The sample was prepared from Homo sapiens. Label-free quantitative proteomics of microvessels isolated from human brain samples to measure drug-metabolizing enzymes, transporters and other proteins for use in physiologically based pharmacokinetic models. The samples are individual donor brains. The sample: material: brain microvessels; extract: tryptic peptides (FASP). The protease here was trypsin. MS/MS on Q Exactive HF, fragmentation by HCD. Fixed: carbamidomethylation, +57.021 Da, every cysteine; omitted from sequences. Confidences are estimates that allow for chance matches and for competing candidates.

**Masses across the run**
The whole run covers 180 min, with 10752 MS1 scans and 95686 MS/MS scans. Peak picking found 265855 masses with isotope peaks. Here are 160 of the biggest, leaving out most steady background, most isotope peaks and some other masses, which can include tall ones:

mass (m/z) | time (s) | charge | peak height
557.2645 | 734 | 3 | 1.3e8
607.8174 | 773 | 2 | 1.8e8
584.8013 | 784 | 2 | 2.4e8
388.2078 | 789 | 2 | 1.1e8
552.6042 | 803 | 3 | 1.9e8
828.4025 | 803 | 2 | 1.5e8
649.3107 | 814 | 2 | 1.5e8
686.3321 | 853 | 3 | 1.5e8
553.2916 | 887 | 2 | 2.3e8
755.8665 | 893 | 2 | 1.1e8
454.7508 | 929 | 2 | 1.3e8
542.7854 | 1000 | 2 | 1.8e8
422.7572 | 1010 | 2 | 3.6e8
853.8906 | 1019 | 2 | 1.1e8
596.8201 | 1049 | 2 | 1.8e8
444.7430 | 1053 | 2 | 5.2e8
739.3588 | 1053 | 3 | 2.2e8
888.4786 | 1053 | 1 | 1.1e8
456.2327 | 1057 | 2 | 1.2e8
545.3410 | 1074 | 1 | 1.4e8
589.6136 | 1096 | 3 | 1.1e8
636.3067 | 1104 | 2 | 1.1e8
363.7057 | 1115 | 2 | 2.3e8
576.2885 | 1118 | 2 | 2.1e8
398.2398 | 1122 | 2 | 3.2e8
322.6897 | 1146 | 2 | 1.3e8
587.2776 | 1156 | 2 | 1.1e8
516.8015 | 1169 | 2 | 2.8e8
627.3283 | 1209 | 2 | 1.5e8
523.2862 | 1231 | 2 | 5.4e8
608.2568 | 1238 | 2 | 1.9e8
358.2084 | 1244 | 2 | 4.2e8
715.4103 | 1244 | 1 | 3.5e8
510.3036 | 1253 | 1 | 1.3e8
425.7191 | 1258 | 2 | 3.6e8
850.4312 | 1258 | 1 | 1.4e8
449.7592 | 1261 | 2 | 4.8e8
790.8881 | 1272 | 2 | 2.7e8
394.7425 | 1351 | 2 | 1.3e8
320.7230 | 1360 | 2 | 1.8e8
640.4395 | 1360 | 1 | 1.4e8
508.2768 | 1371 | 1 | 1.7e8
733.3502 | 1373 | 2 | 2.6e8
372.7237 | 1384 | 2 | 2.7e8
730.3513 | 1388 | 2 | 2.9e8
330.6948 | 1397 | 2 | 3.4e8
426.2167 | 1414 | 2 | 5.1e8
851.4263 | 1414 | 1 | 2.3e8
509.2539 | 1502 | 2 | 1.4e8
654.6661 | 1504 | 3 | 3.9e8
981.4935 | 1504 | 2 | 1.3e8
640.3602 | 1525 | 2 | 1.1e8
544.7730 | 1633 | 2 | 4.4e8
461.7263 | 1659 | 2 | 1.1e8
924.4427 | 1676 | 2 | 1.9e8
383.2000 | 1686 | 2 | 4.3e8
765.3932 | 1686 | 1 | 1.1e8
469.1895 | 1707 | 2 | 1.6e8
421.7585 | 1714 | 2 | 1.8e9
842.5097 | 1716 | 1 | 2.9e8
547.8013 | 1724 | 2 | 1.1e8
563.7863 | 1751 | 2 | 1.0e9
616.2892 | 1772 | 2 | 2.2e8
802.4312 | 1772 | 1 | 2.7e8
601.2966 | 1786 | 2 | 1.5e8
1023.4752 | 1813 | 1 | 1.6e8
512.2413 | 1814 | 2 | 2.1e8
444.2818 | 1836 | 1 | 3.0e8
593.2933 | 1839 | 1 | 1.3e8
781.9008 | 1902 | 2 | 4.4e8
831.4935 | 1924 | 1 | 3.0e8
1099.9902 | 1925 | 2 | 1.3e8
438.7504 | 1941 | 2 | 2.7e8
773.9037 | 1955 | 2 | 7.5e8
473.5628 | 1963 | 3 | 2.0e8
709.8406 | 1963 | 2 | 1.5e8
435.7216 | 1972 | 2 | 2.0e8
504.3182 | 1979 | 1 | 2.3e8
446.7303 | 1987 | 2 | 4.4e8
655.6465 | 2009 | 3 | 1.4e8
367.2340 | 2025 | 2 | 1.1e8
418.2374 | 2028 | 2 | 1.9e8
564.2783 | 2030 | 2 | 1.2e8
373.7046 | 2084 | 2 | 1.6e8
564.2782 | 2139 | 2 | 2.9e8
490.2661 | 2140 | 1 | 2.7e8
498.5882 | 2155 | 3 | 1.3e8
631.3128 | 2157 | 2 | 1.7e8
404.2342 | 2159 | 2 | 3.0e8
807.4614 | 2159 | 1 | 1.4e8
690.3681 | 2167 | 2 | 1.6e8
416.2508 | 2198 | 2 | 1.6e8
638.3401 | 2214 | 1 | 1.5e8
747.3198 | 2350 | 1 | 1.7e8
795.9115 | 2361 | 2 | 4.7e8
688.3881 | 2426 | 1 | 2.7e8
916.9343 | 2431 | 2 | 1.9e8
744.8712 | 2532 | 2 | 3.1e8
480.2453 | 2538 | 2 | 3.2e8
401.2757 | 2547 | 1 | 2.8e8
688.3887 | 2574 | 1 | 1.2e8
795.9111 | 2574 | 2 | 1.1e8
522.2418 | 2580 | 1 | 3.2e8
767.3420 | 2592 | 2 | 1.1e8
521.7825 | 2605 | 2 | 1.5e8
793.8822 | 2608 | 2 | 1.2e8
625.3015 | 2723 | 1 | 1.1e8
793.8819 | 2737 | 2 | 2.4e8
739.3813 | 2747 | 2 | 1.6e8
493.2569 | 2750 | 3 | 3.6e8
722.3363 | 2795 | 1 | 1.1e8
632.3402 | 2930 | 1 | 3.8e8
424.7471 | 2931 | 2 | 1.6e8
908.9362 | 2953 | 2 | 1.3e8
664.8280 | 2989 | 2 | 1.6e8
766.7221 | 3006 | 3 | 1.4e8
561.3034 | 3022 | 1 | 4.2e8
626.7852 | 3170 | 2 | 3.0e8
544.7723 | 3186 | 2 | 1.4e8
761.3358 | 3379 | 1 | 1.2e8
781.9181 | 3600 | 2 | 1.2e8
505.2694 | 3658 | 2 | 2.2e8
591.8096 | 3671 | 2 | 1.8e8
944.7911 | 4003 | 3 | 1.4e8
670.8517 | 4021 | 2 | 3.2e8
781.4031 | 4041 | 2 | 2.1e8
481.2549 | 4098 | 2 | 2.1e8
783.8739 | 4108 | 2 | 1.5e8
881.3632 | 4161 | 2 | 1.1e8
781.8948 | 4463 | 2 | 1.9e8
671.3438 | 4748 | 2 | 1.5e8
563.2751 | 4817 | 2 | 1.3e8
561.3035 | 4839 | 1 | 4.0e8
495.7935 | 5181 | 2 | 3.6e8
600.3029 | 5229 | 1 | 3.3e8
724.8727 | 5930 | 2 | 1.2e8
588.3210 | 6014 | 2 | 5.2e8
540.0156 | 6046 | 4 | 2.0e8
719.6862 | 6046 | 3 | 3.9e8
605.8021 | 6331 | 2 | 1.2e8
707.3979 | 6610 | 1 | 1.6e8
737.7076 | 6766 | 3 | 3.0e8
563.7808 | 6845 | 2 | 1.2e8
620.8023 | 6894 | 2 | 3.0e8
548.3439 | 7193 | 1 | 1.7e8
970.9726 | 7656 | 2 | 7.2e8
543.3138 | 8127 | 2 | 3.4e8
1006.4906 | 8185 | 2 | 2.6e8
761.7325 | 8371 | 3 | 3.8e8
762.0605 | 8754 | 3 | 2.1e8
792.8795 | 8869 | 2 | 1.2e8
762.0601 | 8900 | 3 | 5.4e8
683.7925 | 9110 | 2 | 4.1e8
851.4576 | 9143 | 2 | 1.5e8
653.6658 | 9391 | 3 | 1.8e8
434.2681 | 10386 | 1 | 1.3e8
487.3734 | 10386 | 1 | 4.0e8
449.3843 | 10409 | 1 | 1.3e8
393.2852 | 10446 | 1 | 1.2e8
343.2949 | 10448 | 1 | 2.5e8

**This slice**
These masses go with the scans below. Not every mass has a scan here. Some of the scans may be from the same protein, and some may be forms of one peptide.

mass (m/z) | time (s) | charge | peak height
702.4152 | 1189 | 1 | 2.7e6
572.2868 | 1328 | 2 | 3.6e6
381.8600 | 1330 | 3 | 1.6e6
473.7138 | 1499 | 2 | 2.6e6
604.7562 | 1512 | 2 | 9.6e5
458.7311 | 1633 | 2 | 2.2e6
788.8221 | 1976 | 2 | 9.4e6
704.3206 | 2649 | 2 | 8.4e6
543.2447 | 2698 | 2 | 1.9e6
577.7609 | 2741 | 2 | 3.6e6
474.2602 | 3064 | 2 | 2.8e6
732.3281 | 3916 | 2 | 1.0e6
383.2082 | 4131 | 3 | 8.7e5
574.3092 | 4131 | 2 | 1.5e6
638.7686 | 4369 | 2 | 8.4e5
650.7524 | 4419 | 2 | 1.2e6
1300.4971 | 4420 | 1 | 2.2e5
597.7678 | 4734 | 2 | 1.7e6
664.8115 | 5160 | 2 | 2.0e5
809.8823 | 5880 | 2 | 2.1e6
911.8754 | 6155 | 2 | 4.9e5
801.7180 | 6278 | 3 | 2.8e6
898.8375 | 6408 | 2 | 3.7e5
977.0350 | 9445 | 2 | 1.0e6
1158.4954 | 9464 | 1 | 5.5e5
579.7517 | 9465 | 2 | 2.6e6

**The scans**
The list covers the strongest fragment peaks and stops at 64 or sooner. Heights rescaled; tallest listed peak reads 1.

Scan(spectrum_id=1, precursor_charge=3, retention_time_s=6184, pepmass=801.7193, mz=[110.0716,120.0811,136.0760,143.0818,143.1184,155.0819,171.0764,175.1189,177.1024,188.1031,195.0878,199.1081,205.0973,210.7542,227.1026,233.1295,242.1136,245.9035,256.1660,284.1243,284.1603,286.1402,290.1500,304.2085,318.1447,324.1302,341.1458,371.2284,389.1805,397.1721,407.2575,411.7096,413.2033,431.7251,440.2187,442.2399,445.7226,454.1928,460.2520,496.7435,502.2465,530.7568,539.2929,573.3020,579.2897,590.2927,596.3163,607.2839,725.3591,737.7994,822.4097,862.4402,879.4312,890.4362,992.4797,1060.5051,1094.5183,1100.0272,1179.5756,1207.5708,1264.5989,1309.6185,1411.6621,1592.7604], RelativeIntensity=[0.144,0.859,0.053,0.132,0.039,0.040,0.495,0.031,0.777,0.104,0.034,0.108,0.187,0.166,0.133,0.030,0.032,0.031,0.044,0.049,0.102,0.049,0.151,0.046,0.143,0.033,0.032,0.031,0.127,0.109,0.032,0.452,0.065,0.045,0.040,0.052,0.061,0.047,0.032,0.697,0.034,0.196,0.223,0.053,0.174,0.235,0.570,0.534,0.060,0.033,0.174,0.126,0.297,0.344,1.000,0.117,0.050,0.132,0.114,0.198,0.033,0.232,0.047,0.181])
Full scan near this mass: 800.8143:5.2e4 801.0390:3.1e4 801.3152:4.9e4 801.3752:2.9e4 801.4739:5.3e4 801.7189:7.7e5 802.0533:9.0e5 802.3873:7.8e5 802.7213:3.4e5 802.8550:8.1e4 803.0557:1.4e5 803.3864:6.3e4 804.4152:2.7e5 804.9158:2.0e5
First choice: GFP[Oxidation]GLEGHP[Oxidation]GLP[Oxidation]GFP[Oxidation]GPEGPP[Oxidation]GPR
Match probability: 70%
Protein: Collagen alpha-5(IV) chain (COL4A5, P29400), if the peptide is right
Interpreted peaks:
  992.4797 y10
  120.0811 imm. F
  177.1024 a2
  496.7435 y10++
  596.3163 y6
  607.2839 int(P[Oxidation]GLEGH)
  171.0764 int(P[Oxidation]G)
  411.7096 y8++
  879.4312 y9
  1309.6185 y13
  539.2929 y5
  1207.5708 b12
  205.0973 b2
  1592.7604 y16
  579.2897 y6-NH3
  822.4097 y8
  290.1500 a3
  110.0716 imm. H
  318.1447 b3
  227.1026 int(PE)
  143.0818 int(P[Oxidation]G-CO)
  1100.0272 y22++
  1179.5756 a12
  397.1721 int(P[Oxidation]GPE)
  199.1081 int(PE-CO)
  284.1603 int(P[Oxidation]GL)
  413.2033 int(P[Oxidation]GLE)
  725.3591 y7
  442.2399 y4
  1094.5183 b11
  284.1243 int(GPE)
  1411.6621 b14
  454.1928 int(P[Oxidation]GPEG)
  440.2187 y9++
  155.0819 int(GP)
  195.0878 int(GH)
  1264.5989 b13
  324.1302 int(EGH)
  341.1458 int(GPEG)
  175.1189 y1

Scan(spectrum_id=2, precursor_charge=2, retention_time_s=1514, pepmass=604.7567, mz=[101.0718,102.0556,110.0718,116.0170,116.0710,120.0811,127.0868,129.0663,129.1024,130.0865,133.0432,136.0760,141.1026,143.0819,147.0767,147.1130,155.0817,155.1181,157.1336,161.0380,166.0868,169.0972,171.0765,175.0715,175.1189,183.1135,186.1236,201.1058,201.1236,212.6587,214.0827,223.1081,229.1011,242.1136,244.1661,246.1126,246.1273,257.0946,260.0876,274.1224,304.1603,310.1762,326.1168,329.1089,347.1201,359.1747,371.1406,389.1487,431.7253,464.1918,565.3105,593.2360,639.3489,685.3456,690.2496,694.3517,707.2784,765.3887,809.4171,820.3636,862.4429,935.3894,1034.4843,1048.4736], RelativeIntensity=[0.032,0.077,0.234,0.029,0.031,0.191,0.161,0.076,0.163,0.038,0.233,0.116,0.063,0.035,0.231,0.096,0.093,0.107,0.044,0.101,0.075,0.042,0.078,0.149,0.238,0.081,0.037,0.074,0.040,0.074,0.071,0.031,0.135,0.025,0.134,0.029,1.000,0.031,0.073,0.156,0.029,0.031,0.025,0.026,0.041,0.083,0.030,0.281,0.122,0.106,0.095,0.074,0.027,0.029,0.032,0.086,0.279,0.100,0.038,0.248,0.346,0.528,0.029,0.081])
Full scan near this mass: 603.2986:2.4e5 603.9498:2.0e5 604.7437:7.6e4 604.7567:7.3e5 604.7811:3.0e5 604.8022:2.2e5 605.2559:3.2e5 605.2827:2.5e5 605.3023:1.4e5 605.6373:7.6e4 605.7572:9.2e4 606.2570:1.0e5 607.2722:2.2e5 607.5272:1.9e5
First choice: CLDINECER
Match probability: 99%
Protein: Fibrillin-1 (FBN1, P35555)
Interpreted peaks:
  246.1273 a2
  935.3894 y7
  389.1487 b3
  707.2784 y5
  820.3636 y6
  175.1189 y1
  133.0432 a1
  274.1224 b2
  464.1918 y3
  1048.4736 y8
  102.0556 imm. E
  593.2360 y4
  690.2496 y5-NH3
  371.1406 b3-H2O
  304.1603 y2

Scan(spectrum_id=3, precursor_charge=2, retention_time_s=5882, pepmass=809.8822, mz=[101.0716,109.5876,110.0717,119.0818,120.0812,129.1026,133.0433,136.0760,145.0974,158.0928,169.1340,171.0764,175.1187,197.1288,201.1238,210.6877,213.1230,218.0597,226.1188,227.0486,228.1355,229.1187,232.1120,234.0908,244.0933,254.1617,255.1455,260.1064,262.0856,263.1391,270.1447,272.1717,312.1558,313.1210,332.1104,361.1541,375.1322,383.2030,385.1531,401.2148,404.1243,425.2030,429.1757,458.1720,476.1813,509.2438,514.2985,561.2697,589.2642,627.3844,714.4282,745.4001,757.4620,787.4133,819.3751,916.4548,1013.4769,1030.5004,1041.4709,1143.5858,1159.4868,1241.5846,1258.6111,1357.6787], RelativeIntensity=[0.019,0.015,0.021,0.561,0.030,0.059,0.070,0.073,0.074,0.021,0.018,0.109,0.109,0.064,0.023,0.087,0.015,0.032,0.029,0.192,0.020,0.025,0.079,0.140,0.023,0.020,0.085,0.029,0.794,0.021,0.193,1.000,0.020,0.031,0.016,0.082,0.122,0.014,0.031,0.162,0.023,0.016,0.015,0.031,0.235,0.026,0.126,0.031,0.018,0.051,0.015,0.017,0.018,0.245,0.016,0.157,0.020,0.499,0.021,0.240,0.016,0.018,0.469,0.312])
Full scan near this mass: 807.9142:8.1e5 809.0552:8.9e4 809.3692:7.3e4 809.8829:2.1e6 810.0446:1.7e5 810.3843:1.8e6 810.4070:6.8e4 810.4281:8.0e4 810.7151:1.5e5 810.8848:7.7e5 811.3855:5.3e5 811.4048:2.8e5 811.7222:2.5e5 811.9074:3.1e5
First choice: TCVDINECLLEPR
Match probability: 99%
Protein: Fibrillin-1 (FBN1, P35555)
Interpreted peaks:
  272.1717 y2
  262.0856 b2
  1030.5004 y8
  1258.6111 y10
  1357.6787 y11
  787.4133 y6
  1143.5858 y9
  476.1813 b4
  401.2148 y3
  916.4548 y7
  234.0908 a2
  514.2985 y4
  375.1322 int(CVD)
  175.1187 y1
  255.1455 y2-NH3
  361.1541 b3
  232.1120 int(CV-CO)
  133.0433 imm. C(cam)
  627.3844 y5
  561.2697 a5
  458.1720 b4-H2O
  260.1064 int(CV)
  229.1187 int(DI)
  201.1238 int(DI-CO)
  404.1243 int(NEC)
  244.0933 int(NE)
  158.0928 y1-NH3
  228.1355 int(IN)
  254.1617 y2-H2O
  1013.4769 y8-NH3
  1241.5846 y10-NH3
  589.2642 b5
  383.2030 y3-H2O

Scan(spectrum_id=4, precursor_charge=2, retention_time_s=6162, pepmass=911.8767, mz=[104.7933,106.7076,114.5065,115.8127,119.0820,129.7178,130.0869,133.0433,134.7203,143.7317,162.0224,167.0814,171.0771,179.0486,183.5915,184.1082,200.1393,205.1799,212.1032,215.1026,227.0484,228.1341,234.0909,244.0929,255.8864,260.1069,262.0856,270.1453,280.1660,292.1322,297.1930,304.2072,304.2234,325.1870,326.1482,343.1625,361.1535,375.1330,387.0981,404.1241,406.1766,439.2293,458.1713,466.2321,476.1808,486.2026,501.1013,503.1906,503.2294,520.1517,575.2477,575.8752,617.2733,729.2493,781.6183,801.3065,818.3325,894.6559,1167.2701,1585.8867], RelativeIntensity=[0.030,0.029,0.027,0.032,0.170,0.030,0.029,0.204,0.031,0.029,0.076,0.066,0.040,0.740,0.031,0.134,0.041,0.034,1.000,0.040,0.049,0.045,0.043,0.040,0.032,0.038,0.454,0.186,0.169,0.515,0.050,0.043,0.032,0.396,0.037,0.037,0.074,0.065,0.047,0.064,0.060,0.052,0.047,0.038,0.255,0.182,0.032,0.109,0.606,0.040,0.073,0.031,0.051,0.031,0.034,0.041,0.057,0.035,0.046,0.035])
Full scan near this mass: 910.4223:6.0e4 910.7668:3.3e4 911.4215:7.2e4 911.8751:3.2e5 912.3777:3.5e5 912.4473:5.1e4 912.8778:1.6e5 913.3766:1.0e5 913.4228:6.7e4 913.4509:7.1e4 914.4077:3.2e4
First choice: TCVDVNECDLNPNIC
Match probability: 99%
Protein: Fibrillin-1 (FBN1, P35555)
Interpreted peaks:
  212.1032 int(NP)
  179.0486 y1
  503.2294 y4
  292.1322 y2
  262.0856 b2
  325.1870 int(LNP)
  476.1808 b4
  133.0433 imm. C(cam)
  486.2026 y4-NH3
  184.1082 int(NP-CO)
  503.1906 int(VNEC)
  361.1535 b3
  575.2477 b5
  375.1330 int(CVD)
  404.1241 int(NEC)
  406.1766 y3
  818.3325 b7
  439.2293 int(LNPN)
  617.2733 y5
  458.1713 b4-H2O
  228.1341 int(LN)
  234.0909 a2
  200.1393 int(LN-CO)
  801.3065 b7-NH3
  244.0929 int(NE)
  215.1026 int(VD)
  260.1069 int(CV)
  326.1482 int(NPN)
  343.1625 int(VNE)

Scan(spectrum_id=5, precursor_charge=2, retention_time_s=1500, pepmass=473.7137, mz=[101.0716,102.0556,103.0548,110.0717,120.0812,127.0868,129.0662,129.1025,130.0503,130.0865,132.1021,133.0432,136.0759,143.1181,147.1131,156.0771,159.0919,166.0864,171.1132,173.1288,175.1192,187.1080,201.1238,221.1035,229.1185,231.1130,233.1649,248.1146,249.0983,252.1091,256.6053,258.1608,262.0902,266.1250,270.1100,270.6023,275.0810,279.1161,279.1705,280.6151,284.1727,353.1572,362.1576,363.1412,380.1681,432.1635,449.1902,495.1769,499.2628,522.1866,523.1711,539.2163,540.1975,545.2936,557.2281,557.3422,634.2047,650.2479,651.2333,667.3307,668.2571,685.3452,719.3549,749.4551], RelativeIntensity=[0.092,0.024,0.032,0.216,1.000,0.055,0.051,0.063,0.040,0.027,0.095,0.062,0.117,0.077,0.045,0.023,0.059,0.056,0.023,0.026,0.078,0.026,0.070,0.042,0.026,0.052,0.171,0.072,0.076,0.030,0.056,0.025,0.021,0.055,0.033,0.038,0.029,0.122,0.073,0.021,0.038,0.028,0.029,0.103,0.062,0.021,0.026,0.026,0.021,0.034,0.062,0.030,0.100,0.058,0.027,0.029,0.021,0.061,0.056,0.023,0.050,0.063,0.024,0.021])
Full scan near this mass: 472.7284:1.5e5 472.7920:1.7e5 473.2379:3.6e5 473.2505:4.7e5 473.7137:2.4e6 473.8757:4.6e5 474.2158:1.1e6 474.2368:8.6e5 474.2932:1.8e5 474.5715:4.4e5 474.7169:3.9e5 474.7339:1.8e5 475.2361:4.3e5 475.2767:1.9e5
First choice: QHNCQFL
Match probability: 98%
Protein: Fibrillin-1 (FBN1, P35555) (or a close relative)
Interpreted peaks:
  120.0812 imm. F
  110.0717 imm. H
  363.1412 b3-NH3
  540.1975 b4
  132.1021 y1
  101.0716 a1
  249.0983 b2-NH3
  279.1705 y2
  248.1146 b2-H2O
  380.1681 b3
  523.1711 b4-NH3
  133.0432 imm. C(cam)
  650.2479 b5-H2O
  651.2333 b5-NH3
  266.1250 b2
  668.2571 b5
  270.6023 b4++
  522.1866 b4-H2O
  252.1091 int(HN)
  275.0810 int(NC)
  362.1576 b3-H2O
  262.0902 b4-NH3++

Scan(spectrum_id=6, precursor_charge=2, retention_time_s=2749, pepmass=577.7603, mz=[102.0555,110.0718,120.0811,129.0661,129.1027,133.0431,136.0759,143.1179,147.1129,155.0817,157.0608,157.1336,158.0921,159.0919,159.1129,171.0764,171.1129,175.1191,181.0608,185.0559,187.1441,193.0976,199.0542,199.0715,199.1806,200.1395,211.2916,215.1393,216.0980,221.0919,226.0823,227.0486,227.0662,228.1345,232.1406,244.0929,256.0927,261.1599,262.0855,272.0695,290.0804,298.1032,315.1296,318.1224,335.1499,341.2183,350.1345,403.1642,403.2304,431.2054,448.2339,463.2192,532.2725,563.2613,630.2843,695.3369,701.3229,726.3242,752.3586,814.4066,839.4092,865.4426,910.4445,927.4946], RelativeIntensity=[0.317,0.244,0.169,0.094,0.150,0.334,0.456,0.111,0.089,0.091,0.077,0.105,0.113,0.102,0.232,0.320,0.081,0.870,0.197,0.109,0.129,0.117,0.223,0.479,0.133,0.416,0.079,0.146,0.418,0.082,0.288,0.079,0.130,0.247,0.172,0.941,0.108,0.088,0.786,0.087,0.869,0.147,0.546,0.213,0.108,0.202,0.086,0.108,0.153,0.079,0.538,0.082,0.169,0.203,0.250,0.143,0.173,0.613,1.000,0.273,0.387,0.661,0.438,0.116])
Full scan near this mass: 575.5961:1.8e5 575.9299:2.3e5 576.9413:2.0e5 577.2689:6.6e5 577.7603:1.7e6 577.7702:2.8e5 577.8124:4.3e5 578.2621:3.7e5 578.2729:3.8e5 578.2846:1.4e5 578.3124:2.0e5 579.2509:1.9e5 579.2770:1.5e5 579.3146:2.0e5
First choice: CEIGYELDR
Match probability: 99%
Protein: Fibrillin-1 (FBN1, P35555)
Interpreted peaks:
  752.3586 y6
  175.1191 y1
  290.0804 b2
  262.0855 a2
  865.4426 y7
  136.0759 imm. Y
  133.0431 a1
  102.0555 imm. E
  532.2725 y4
  403.2304 y3
  695.3369 y5
  158.0921 y1-NH3
  403.1642 b3
  272.0695 b2-H2O
  350.1345 int(GYE)
  463.2192 int(EIGY)

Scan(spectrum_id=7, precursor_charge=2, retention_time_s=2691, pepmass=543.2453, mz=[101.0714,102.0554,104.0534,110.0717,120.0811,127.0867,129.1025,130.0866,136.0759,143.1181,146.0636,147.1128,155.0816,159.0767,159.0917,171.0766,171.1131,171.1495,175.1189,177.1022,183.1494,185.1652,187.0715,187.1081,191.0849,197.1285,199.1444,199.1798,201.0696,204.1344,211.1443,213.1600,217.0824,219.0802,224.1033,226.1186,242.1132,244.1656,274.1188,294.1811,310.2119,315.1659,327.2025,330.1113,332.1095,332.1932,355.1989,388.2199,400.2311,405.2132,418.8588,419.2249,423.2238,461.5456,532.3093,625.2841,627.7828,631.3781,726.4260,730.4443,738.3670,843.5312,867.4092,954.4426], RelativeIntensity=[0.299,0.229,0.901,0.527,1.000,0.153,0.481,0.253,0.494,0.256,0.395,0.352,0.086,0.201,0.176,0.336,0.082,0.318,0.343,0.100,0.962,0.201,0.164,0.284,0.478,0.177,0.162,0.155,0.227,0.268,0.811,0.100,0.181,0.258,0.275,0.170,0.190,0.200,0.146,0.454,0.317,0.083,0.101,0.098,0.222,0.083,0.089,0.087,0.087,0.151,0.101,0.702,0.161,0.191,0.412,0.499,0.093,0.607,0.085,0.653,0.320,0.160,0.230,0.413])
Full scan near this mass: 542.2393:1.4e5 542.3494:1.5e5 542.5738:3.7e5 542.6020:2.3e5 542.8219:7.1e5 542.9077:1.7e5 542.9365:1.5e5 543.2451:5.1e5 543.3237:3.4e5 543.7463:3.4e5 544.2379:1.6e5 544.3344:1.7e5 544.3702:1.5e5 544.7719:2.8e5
First choice: MSEISDEFK
Match probability: 99%
Protein: Coatomer subunit gamma-1 (COPG1, Q9Y678)
Interpreted peaks:
  120.0811 imm. F
  104.0534 imm. M
  625.2841 y5
  129.1025 y1-H2O
  191.0849 a2
  294.1811 y2
  954.4426 y8
  147.1128 y1
  738.3670 y6
  219.0802 b2
  130.0866 y1-NH3
  867.4092 y7
  102.0554 imm. E
  201.0696 b2-H2O
  332.1095 int(SDE)
  423.2238 y3
  405.2132 y3-H2O
  330.1113 b3-H2O

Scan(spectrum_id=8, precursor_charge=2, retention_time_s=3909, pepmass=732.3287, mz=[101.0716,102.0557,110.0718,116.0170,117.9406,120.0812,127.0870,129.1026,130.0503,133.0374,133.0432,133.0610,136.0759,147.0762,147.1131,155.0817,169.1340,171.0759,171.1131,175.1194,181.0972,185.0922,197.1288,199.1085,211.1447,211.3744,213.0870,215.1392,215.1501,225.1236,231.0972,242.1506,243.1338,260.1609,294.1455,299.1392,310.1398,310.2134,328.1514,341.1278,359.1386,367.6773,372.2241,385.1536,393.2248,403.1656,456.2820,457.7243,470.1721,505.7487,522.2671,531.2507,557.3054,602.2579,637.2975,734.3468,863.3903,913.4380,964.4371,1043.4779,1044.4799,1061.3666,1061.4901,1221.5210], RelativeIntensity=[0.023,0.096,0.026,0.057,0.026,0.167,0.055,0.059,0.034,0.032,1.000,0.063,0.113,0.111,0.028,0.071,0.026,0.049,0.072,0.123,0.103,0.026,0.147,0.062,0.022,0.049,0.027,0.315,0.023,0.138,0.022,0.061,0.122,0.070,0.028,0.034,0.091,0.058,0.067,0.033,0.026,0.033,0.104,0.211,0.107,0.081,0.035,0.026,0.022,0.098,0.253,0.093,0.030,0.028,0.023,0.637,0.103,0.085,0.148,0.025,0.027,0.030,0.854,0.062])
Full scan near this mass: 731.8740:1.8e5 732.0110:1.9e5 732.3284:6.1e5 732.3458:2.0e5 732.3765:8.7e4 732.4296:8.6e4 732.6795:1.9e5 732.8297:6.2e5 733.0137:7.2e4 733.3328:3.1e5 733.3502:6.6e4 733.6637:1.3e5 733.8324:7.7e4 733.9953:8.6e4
First choice: ELCPTEPDEAFR
Match probability: 99%
Protein: Fibrillin-1 (FBN1, P35555)
Interpreted peaks:
  133.0432 imm. C(cam)
  1061.4901 y9
  734.3468 y6
  215.1392 a2
  522.2671 y4
  385.1536 b3-H2O
  120.0812 imm. F
  964.4371 y8
  225.1236 b2-H2O
  175.1194 y1
  243.1338 b2
  393.2248 y3
  863.3903 y7
  181.0972 int(PT-H2O)
  102.0557 a1
  531.2507 y9++
  310.1398 int(PTE-H2O)
  403.1656 b3
  171.1131 int(PT-CO)
  328.1514 int(PTE)
  199.1085 int(PT)
  1221.5210 y10
  367.6773 y6++
  341.1278 int(CPT-H2O)
  602.2579 y10-H2O++
  1044.4799 y9-H2O iso1
  213.0870 int(PD)
  185.0922 int(PD-CO)
  359.1386 int(CPT)
  1043.4779 y9-H2O
  637.2975 y5
  231.0972 int(TE)

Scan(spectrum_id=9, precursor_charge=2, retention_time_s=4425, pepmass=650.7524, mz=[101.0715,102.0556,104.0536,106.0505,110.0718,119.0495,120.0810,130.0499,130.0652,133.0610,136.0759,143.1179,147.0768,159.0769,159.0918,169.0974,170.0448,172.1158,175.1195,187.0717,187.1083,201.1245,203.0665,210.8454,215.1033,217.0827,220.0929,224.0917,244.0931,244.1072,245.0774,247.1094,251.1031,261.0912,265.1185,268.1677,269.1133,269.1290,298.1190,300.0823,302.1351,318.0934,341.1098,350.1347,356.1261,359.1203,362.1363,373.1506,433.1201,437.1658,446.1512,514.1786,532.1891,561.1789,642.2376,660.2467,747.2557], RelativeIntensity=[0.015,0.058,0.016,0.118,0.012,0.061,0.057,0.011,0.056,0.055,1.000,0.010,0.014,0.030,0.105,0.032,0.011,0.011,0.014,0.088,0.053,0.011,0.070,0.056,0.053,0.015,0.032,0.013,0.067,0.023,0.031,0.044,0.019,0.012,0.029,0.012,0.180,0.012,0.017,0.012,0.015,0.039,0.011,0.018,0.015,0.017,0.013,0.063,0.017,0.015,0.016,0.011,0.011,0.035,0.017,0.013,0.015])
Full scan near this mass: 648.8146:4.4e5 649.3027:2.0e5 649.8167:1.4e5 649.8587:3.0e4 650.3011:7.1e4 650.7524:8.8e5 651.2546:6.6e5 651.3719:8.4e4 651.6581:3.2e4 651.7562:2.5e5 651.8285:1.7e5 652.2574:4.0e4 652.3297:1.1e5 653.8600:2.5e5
First choice: VDSDDQWGEYS
Match probability: 99%
Protein: Basigin (BSG, P35613)
Interpreted peaks:
  136.0759 imm. Y
  269.1133 y2
  106.0505 y1
  159.0918 imm. W
  187.0717 int(GE)
  203.0665 int(DS)
  244.0931 int(DQ)
  373.1506 int(WGE)
  102.0556 imm. E
  215.1033 b2
  187.1083 a2
  318.0934 int(DSD)
  159.0769 int(GE-CO)
  244.1072 int(WG)
  251.1031 y2-H2O
  350.1347 int(GEY)
  642.2376 p-NH3++
  359.1203 int(DDQ)
  433.1201 int(DSDD)
  446.1512 int(SDDQ)
  302.1351 b3
  437.1658 y4-H2O
  101.0715 imm. Q
  660.2467 b6
  300.0823 int(DSD-H2O)
  532.1891 b5
  514.1786 b5-H2O

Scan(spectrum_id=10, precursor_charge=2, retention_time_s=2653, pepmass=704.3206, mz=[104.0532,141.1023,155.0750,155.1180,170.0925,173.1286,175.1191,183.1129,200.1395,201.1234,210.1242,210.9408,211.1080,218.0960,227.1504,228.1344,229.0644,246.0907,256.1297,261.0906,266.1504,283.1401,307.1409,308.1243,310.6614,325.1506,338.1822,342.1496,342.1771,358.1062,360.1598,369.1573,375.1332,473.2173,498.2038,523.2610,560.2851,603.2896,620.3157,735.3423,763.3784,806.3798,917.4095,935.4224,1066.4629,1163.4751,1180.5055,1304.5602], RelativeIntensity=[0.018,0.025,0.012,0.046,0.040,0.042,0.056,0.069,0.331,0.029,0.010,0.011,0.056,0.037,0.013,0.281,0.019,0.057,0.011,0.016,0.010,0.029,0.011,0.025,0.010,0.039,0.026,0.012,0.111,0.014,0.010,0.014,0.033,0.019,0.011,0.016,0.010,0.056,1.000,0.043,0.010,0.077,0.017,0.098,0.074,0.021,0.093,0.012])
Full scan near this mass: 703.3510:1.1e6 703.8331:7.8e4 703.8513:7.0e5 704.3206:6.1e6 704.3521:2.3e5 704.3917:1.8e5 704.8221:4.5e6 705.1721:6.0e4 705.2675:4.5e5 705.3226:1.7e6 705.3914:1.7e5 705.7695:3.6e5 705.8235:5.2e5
First choice: NLNMEADPGQYR
Match probability: 99%
Protein: Basigin (BSG, P35613)
Interpreted peaks:
  620.3157 y5
  200.1395 a2
  228.1344 b2
  342.1771 b3
  935.4224 y8
  1180.5055 y10
  806.3798 y7
  1066.4629 y9
  246.0907 int(NM)
  603.2896 y5-NH3
  211.1080 b2-NH3
  175.1191 y1
  735.3423 y6
  325.1506 b3-NH3
  218.0960 int(NM-CO)
  375.1332 int(NME)
  283.1401 int(PGQ)
  338.1822 y2
  1163.4751 y10-NH3
  473.2173 b4
  104.0532 imm. M
  917.4095 y8-H2O
  261.0906 int(ME)
  523.2610 y4
  210.1242 b2-H2O

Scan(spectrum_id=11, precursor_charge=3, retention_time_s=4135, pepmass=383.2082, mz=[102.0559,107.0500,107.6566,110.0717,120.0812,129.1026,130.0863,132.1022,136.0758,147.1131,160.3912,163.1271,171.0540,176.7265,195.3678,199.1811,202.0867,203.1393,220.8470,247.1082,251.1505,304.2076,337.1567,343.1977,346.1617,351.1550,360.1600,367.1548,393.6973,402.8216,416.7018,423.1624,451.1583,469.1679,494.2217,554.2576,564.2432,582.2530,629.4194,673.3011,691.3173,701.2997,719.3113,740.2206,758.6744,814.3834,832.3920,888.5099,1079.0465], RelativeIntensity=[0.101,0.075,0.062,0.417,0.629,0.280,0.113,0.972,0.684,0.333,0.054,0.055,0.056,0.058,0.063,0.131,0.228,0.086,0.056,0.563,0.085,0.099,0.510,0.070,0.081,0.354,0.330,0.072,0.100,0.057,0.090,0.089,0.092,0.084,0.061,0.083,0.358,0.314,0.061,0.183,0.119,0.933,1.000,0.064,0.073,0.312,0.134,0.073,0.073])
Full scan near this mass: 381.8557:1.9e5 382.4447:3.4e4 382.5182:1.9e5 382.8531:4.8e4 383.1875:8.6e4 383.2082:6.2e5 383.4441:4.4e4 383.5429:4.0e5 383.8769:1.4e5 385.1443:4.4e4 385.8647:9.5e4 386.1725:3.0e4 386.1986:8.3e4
First choice: ESDHIHIIAL
Match probability: 99%
Protein: Ubiquitin thioesterase OTUB1 (OTUB1, Q96FW1)
Interpreted peaks:
  719.3113 b6
  132.1022 y1
  701.2997 b6-H2O
  110.0717 imm. H
  564.2432 b5-H2O
  351.1550 b6-H2O++
  360.1600 b6++
  582.2530 b5
  814.3834 b7-H2O
  832.3920 b7
  691.3173 a6
  102.0559 a1
  451.1583 b4-H2O
  416.7018 b7++
  203.1393 y2
  251.1505 int(HI)
  469.1679 b4
  554.2576 a5

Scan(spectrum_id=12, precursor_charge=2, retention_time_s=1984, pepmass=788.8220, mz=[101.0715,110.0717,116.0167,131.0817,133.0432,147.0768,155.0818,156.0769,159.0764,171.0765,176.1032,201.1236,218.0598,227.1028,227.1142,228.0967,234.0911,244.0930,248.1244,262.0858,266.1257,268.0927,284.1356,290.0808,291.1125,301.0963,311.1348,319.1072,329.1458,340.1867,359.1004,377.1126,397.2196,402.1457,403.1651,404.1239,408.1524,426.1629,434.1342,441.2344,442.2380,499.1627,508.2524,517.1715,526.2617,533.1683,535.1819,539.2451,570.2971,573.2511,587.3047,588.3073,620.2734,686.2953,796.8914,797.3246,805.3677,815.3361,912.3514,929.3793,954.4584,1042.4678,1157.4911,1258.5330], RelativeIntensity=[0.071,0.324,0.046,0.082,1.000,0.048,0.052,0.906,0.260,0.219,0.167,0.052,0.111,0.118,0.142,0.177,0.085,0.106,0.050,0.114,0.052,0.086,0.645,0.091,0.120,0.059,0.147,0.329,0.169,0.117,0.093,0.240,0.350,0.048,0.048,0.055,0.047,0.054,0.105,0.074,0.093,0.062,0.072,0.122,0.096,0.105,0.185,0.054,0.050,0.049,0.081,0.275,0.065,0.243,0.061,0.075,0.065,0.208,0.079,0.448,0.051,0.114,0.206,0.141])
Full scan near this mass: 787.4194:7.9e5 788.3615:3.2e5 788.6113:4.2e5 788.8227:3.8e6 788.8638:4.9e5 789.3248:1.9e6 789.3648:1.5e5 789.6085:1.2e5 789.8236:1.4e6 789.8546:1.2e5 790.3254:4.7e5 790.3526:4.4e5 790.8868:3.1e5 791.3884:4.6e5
First choice: TGCTDINECEIGAH
Match probability: 99%
Protein: Fibrillin-1 (FBN1, P35555)
Interpreted peaks:
  133.0432 imm. C(cam)
  156.0769 y1
  284.1356 y3
  929.3793 y8
  397.2196 y4
  319.1072 b3
  110.0717 imm. H
  159.0764 b2
  686.2953 y6
  377.1126 int(CTD)
  815.3361 y7
  1157.4911 y10
  535.1819 b5
  227.1142 y2
  1258.5330 y11
  517.1715 b5-H2O
  291.1125 a3
  262.0858 int(CT)
  1042.4678 y9
  218.0598 int(GC)
  244.0930 int(NE)
  434.1342 int(GCTD)
  533.1683 int(NECE)
  526.2617 y5
  359.1004 int(CTD-H2O)
  290.0808 int(EC)
  234.0911 int(CT-CO)
  131.0817 a2
  912.3514 y8-NH3
  797.3246 y7-H2O
  508.2524 y5-H2O
  301.0963 b3-H2O
  404.1239 int(NEC)
  266.1257 y3-H2O
  402.1457 b4-H2O
  403.1651 int(CEI)

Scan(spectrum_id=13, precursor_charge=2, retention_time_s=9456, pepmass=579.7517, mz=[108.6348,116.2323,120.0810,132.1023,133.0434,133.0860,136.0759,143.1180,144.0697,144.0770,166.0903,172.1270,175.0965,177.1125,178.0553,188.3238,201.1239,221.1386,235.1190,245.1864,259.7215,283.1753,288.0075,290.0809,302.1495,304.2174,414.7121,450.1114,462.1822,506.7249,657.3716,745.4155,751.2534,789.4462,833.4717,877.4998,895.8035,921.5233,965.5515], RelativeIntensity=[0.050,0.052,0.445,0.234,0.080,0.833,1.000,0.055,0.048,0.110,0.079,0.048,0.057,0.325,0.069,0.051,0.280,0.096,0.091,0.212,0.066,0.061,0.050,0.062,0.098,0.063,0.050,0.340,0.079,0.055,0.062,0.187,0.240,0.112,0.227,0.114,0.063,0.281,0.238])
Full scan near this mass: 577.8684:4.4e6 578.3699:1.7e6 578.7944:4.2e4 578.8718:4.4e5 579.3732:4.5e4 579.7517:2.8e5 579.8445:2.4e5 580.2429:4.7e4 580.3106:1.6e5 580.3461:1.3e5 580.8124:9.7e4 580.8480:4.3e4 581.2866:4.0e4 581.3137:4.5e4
First choice: CECPFGYIL
Match probability: 99%
Protein: Fibrillin-1 (FBN1, P35555)
Interpreted peaks:
  136.0759 imm. Y
  120.0810 imm. F
  450.1114 b3
  751.2534 b6
  132.1023 y1
  245.1864 y2
  302.1495 int(PFG)
  133.0434 a1
  462.1822 int(CPFG)
  290.0809 b2

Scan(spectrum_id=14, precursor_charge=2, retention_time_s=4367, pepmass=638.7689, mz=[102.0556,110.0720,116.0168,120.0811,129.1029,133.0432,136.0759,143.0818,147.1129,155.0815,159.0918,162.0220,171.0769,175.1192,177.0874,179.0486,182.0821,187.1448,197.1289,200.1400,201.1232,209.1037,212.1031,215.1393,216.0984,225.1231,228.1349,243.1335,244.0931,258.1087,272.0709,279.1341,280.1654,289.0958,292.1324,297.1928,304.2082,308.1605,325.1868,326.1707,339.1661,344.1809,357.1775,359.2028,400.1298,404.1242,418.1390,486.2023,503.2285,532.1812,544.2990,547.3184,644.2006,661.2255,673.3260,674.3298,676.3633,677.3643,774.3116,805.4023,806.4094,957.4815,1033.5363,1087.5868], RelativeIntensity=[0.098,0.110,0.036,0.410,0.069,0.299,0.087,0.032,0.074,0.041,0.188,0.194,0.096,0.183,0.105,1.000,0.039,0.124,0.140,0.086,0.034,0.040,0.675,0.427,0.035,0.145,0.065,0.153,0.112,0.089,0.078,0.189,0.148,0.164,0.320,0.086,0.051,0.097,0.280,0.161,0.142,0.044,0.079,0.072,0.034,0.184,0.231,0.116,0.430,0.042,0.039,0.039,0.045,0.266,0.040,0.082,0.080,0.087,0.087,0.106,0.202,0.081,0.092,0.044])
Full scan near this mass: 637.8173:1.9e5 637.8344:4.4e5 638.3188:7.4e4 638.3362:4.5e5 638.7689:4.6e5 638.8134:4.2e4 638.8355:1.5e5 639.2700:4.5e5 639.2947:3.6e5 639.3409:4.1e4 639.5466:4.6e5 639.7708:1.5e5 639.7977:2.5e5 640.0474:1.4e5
First choice: NECQEIPNIC
Match probability: 99%
Protein: Fibrillin-1 (FBN1, P35555)
Interpreted peaks:
  179.0486 y1
  503.2285 y4
  292.1324 y2
  133.0432 imm. C(cam)
  325.1868 int(IPN)
  661.2255 b5
  418.1390 int(ECQ)
  404.1242 b3
  486.2023 y4-NH3
  244.0931 b2
  102.0556 imm. E
  774.3116 b6
  644.2006 b5-NH3
  532.1812 b4
  216.0984 a2
  400.1298 int(ECQ-H2O)

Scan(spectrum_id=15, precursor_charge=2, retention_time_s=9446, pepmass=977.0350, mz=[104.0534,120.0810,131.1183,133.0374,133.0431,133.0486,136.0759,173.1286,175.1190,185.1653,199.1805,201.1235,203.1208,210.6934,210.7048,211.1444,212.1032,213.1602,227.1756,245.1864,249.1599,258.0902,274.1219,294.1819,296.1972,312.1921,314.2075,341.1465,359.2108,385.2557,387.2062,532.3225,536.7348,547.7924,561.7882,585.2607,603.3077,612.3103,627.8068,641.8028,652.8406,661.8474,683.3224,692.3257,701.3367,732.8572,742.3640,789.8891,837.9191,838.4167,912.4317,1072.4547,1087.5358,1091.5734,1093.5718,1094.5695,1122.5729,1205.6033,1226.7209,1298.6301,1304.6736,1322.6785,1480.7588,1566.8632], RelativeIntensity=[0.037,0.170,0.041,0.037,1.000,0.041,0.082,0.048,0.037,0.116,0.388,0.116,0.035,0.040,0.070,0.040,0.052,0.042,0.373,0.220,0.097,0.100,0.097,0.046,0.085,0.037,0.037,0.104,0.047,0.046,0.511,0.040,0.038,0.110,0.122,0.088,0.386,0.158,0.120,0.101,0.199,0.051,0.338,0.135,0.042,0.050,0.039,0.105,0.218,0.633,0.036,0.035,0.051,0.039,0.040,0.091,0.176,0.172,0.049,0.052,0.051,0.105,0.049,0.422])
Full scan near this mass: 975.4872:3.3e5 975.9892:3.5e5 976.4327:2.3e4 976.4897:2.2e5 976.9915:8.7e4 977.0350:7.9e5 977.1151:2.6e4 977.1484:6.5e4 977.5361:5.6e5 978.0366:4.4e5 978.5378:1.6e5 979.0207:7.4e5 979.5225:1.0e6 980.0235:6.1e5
First choice: ILCPGGEGFRPNPITVIL
Match probability: 65%
Protein: Fibrillin-1 (FBN1, P35555), if the peptide is right
Interpreted peaks:
  133.0431 imm. C(cam)
  387.2062 b3
  1566.8632 y15
  199.1805 a2
  227.1756 b2
  245.1864 y2
  120.0810 imm. F
  341.1465 int(PGGE)
  296.1972 int(ITV-H2O)
  212.1032 int(PGG)
  1298.6301 b12
  1087.5358 b10
  1226.7209 y11
  359.2108 a3
  294.1819 int(PIT-H2O)
  314.2075 int(ITV)
  312.1921 int(PIT)

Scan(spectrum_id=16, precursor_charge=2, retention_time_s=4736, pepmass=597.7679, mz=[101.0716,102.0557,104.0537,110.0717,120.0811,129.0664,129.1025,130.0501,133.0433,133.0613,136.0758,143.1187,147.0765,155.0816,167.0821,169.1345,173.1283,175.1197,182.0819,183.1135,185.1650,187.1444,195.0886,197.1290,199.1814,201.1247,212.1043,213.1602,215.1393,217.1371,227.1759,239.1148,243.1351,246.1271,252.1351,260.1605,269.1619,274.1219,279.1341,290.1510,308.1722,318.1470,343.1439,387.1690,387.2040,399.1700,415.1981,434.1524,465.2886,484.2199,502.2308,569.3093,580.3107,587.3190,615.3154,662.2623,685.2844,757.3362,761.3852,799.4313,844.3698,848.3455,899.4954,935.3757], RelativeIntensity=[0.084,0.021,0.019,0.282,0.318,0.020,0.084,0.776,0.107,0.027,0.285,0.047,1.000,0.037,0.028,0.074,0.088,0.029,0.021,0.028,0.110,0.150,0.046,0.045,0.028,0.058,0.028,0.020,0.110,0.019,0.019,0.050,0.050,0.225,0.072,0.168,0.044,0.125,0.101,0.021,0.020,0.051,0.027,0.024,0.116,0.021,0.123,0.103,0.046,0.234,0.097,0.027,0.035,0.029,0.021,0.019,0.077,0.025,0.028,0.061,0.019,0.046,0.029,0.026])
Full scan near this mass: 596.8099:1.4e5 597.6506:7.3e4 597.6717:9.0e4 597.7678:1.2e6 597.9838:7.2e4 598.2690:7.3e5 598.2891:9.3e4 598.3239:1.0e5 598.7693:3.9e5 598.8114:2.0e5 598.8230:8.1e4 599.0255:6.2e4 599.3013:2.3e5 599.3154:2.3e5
First choice: CICPPGYSLQ
Match probability: 99%
Protein: Fibrillin-1 (FBN1, P35555)
Interpreted peaks:
  147.0765 y1
  130.0501 y1-NH3
  136.0758 imm. Y
  246.1271 a2
  260.1605 y2
  274.1219 b2
  415.1981 int(PPGY)
  133.0433 a1
  434.1524 b3
  502.2308 int(PPGYS)
  173.1283 int(SL-CO)
  101.0716 imm. Q
  685.2844 b6
  252.1351 int(PPG)
  201.1247 int(SL)
  318.1470 int(PGY)
  243.1351 y2-NH3
  848.3455 b7
  155.0816 int(PG)
  761.3852 y7
  183.1135 int(SL-H2O)
  935.3757 b8
  615.3154 int(PPGYSL)
  129.0664 y1-H2O

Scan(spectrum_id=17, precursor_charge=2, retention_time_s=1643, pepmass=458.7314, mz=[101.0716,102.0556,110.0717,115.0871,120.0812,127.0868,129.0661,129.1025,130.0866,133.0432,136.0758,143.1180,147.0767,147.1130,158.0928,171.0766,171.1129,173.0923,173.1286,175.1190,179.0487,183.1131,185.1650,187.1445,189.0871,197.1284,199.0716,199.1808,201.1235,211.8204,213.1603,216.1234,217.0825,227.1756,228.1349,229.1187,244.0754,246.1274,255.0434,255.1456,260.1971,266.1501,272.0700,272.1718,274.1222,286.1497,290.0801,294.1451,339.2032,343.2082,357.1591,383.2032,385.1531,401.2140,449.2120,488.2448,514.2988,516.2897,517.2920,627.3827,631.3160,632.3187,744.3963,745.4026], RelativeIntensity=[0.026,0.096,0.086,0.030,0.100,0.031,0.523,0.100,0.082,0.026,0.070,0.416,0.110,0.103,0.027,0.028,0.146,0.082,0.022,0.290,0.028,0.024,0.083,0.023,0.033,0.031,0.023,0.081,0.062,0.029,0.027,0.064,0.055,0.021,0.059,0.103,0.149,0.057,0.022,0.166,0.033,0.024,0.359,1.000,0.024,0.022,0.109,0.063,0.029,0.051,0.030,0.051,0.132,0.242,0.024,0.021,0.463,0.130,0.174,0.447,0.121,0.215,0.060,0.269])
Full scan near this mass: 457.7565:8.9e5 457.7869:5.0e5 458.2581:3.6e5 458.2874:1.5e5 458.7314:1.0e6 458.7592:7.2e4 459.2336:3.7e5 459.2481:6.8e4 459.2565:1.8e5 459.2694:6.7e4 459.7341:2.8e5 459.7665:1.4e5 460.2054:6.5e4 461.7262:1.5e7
Against scan 3, the neutral mass is about 702.30 Da lighter. Shared peaks include that scan's y1, y2, y3, y4 and y5.
First choice: ECLLEPR
Match probability: 99%
Protein: Fibrillin-1 (FBN1, P35555)
Interpreted peaks:
  272.1718 y2
  514.2988 y4
  627.3827 y5
  272.0700 b2-H2O
  175.1190 y1
  401.2140 y3
  255.1456 y2-NH3
  385.1531 b3-H2O
  290.0801 b2
  102.0556 a1
  199.1808 int(LL-CO)
  246.1274 int(CL-CO)
  383.2032 y3-H2O
  158.0928 y1-NH3
  133.0432 imm. C(cam)
  274.1222 int(CL)
  227.1756 int(LL)

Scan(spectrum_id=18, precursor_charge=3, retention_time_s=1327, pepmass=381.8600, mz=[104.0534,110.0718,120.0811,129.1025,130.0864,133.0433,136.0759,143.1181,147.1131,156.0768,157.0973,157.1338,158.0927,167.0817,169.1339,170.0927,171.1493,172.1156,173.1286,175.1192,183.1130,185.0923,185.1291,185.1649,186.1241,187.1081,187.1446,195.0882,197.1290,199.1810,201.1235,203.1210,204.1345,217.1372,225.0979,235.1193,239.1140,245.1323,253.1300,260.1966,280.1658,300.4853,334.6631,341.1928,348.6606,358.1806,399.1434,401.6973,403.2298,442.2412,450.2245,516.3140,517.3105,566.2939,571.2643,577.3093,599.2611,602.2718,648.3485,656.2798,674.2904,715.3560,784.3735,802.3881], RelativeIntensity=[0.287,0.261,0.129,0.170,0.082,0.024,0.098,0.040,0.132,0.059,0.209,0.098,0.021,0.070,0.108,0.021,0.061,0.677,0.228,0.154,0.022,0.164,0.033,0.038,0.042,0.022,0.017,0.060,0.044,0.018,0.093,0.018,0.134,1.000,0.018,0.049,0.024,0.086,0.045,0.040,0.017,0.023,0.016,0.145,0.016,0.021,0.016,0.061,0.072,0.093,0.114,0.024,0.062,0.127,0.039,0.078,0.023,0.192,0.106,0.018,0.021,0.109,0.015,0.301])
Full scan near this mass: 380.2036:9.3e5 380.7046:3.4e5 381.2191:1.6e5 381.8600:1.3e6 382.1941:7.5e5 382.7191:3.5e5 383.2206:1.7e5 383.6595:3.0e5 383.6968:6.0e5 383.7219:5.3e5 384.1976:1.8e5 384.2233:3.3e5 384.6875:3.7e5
First choice: MIPSLCTHGK
Match probability: 99%
Protein: Fibrillin-1 (FBN1, P35555)
Interpreted peaks:
  217.1372 a2
  802.3881 y7
  104.0534 imm. M
  110.0718 imm. H
  173.1286 int(SL-CO)
  157.0973 int(PS-CO)
  602.2718 y5
  129.1025 y1-H2O
  185.0923 int(PS)
  341.1928 y3
  204.1345 y2
  147.1131 y1
  450.2245 y8++
  715.3560 y6
  442.2412 y4
  201.1235 int(SL)
  245.1323 b2
  130.0864 y1-NH3
  167.0817 int(PS-H2O)
  401.6973 y7++
  195.0882 int(HG)
  186.1241 y2-H2O
  239.1140 int(TH)
  133.0433 imm. C(cam)
  300.4853 y8+++
  183.1130 int(SL-H2O)
  187.1081 y2-NH3
  358.1806 y6++
  399.1434 int(CTH)
  784.3735 y7-H2O

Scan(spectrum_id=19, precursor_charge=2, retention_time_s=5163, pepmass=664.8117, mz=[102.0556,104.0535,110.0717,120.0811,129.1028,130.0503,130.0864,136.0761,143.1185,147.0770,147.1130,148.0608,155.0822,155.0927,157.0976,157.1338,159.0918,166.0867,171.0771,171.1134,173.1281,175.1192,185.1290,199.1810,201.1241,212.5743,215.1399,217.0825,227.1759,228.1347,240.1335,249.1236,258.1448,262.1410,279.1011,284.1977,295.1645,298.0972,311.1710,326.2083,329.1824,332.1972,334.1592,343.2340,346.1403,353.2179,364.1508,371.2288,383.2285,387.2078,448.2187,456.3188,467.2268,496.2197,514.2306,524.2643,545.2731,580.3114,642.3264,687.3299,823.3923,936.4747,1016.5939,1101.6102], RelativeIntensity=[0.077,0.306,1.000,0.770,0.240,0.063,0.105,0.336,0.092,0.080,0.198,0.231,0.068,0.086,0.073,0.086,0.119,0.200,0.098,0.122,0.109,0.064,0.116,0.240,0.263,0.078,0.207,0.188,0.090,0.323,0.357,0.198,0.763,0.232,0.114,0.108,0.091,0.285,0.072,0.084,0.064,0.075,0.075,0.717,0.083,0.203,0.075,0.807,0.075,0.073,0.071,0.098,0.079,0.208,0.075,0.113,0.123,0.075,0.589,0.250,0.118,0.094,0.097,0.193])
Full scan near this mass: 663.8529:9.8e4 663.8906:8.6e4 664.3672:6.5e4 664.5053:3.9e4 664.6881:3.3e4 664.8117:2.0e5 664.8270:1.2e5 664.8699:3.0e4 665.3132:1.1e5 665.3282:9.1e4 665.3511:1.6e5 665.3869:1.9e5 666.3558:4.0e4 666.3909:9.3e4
First choice: SELHIENLNME
Match probability: 90%
Protein: Basigin (BSG, P35613)
Interpreted peaks:
  110.0717 imm. H
  104.0535 imm. M
  148.0608 y1
  217.0825 b2
  823.3923 b7
  279.1011 y2
  936.4747 b8
  467.2268 b4
  102.0556 imm. E
  580.3114 b5
  130.0503 y1-H2O

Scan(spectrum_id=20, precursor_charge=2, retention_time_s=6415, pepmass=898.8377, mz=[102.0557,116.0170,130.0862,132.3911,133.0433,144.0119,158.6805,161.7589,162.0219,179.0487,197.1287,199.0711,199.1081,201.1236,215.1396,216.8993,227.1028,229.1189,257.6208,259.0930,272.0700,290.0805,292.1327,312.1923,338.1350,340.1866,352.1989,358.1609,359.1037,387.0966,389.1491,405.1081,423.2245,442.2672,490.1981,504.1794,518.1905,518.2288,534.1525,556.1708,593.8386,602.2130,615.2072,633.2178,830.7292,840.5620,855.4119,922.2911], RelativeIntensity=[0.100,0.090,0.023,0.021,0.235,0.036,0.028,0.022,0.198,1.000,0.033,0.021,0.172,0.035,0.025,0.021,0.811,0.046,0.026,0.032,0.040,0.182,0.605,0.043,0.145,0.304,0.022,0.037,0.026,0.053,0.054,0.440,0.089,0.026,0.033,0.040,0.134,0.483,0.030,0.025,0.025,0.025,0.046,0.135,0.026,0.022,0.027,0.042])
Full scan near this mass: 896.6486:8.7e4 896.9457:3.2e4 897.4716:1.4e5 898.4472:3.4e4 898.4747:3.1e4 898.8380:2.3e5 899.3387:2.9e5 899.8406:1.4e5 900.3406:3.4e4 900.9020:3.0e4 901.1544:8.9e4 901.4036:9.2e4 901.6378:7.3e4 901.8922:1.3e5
First choice: CEDIDECVEEPEIC
Match probability: 99%
Protein: Fibrillin-1 (FBN1, P35555)
Interpreted peaks:
  179.0487 y1
  227.1028 int(EP)
  292.1327 y2
  518.2288 y4
  405.1081 b3
  340.1866 int(PEI)
  133.0433 a1
  290.0805 b2
  199.1081 int(EP-CO)
  633.2178 b5
  518.1905 b4
  102.0557 imm. E
  389.1491 int(ECV)
  387.0966 b3-H2O
  229.1189 int(DI)
  615.2072 b5-H2O
  922.2911 b7
  504.1794 int(DECV)
  272.0700 b2-H2O
  358.1609 int(EDI)
  201.1236 int(DI-CO)
  490.1981 a4
  259.0930 int(EE)

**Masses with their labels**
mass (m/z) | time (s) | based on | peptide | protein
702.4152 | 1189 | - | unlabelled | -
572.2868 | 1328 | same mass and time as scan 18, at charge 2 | MIPSLCTHGK | FBN1
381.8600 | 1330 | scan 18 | MIPSLCTHGK | FBN1
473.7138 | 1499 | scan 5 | QHNCQFL | FBN1 (or a close relative)
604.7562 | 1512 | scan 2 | CLDINECER | FBN1
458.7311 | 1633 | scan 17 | ECLLEPR | FBN1
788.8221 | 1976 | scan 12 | TGCTDINECEIGAH | FBN1
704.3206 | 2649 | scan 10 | NLNMEADPGQYR | BSG
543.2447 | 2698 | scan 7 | MSEISDEFK | COPG1
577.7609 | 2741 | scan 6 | CEIGYELDR | FBN1
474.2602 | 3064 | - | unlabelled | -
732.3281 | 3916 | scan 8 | ELCPTEPDEAFR | FBN1
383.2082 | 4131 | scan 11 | ESDHIHIIAL | OTUB1
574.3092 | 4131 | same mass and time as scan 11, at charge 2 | ESDHIHIIAL | OTUB1
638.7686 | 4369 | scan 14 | NECQEIPNIC | FBN1
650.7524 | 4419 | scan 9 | VDSDDQWGEYS | BSG
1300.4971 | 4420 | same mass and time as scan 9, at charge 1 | VDSDDQWGEYS | BSG
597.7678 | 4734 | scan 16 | CICPPGYSLQ | FBN1
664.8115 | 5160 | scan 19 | SELHIENLNME | BSG
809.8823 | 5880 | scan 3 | TCVDINECLLEPR | FBN1
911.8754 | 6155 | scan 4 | TCVDVNECDLNPNIC | FBN1
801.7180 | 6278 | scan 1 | GFP[Oxidation]GLEGHP[Oxidation]GLP[Oxidation]GFP[Oxidation]GPEGPP[Oxidation]GPR (uncertain) | COL4A5, if the peptide is right
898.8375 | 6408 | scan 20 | CEDIDECVEEPEIC | FBN1
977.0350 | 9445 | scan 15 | ILCPGGEGFRPNPITVIL (uncertain) | FBN1, if the peptide is right
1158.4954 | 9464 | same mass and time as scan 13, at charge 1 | CECPFGYIL | FBN1
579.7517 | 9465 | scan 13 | CECPFGYIL | FBN1

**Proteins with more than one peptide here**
- Scans 2, 3, 4, 5, 6, 8, 12, 13, 14, 16, 17, 18 and 20: 13 peptides of Fibrillin-1 (FBN1, P35555). These scans cover residues 1034-1043, 1277-1291, 1318-1331, 1472-1480, 1851-1860, 1889-1897, 1970-1982, 1998-2007, 2011-2024, 2097-2108, 2151-2159 and 2493-2499 of its 2871 residues. 1 of the peptides could also come from a close relative. Scan 15 may belong here too.
- Scans 9, 10 and 19: 3 peptides of Basigin (BSG, P35613). These scans cover residues 192-202 and 283-300 of its 385 residues.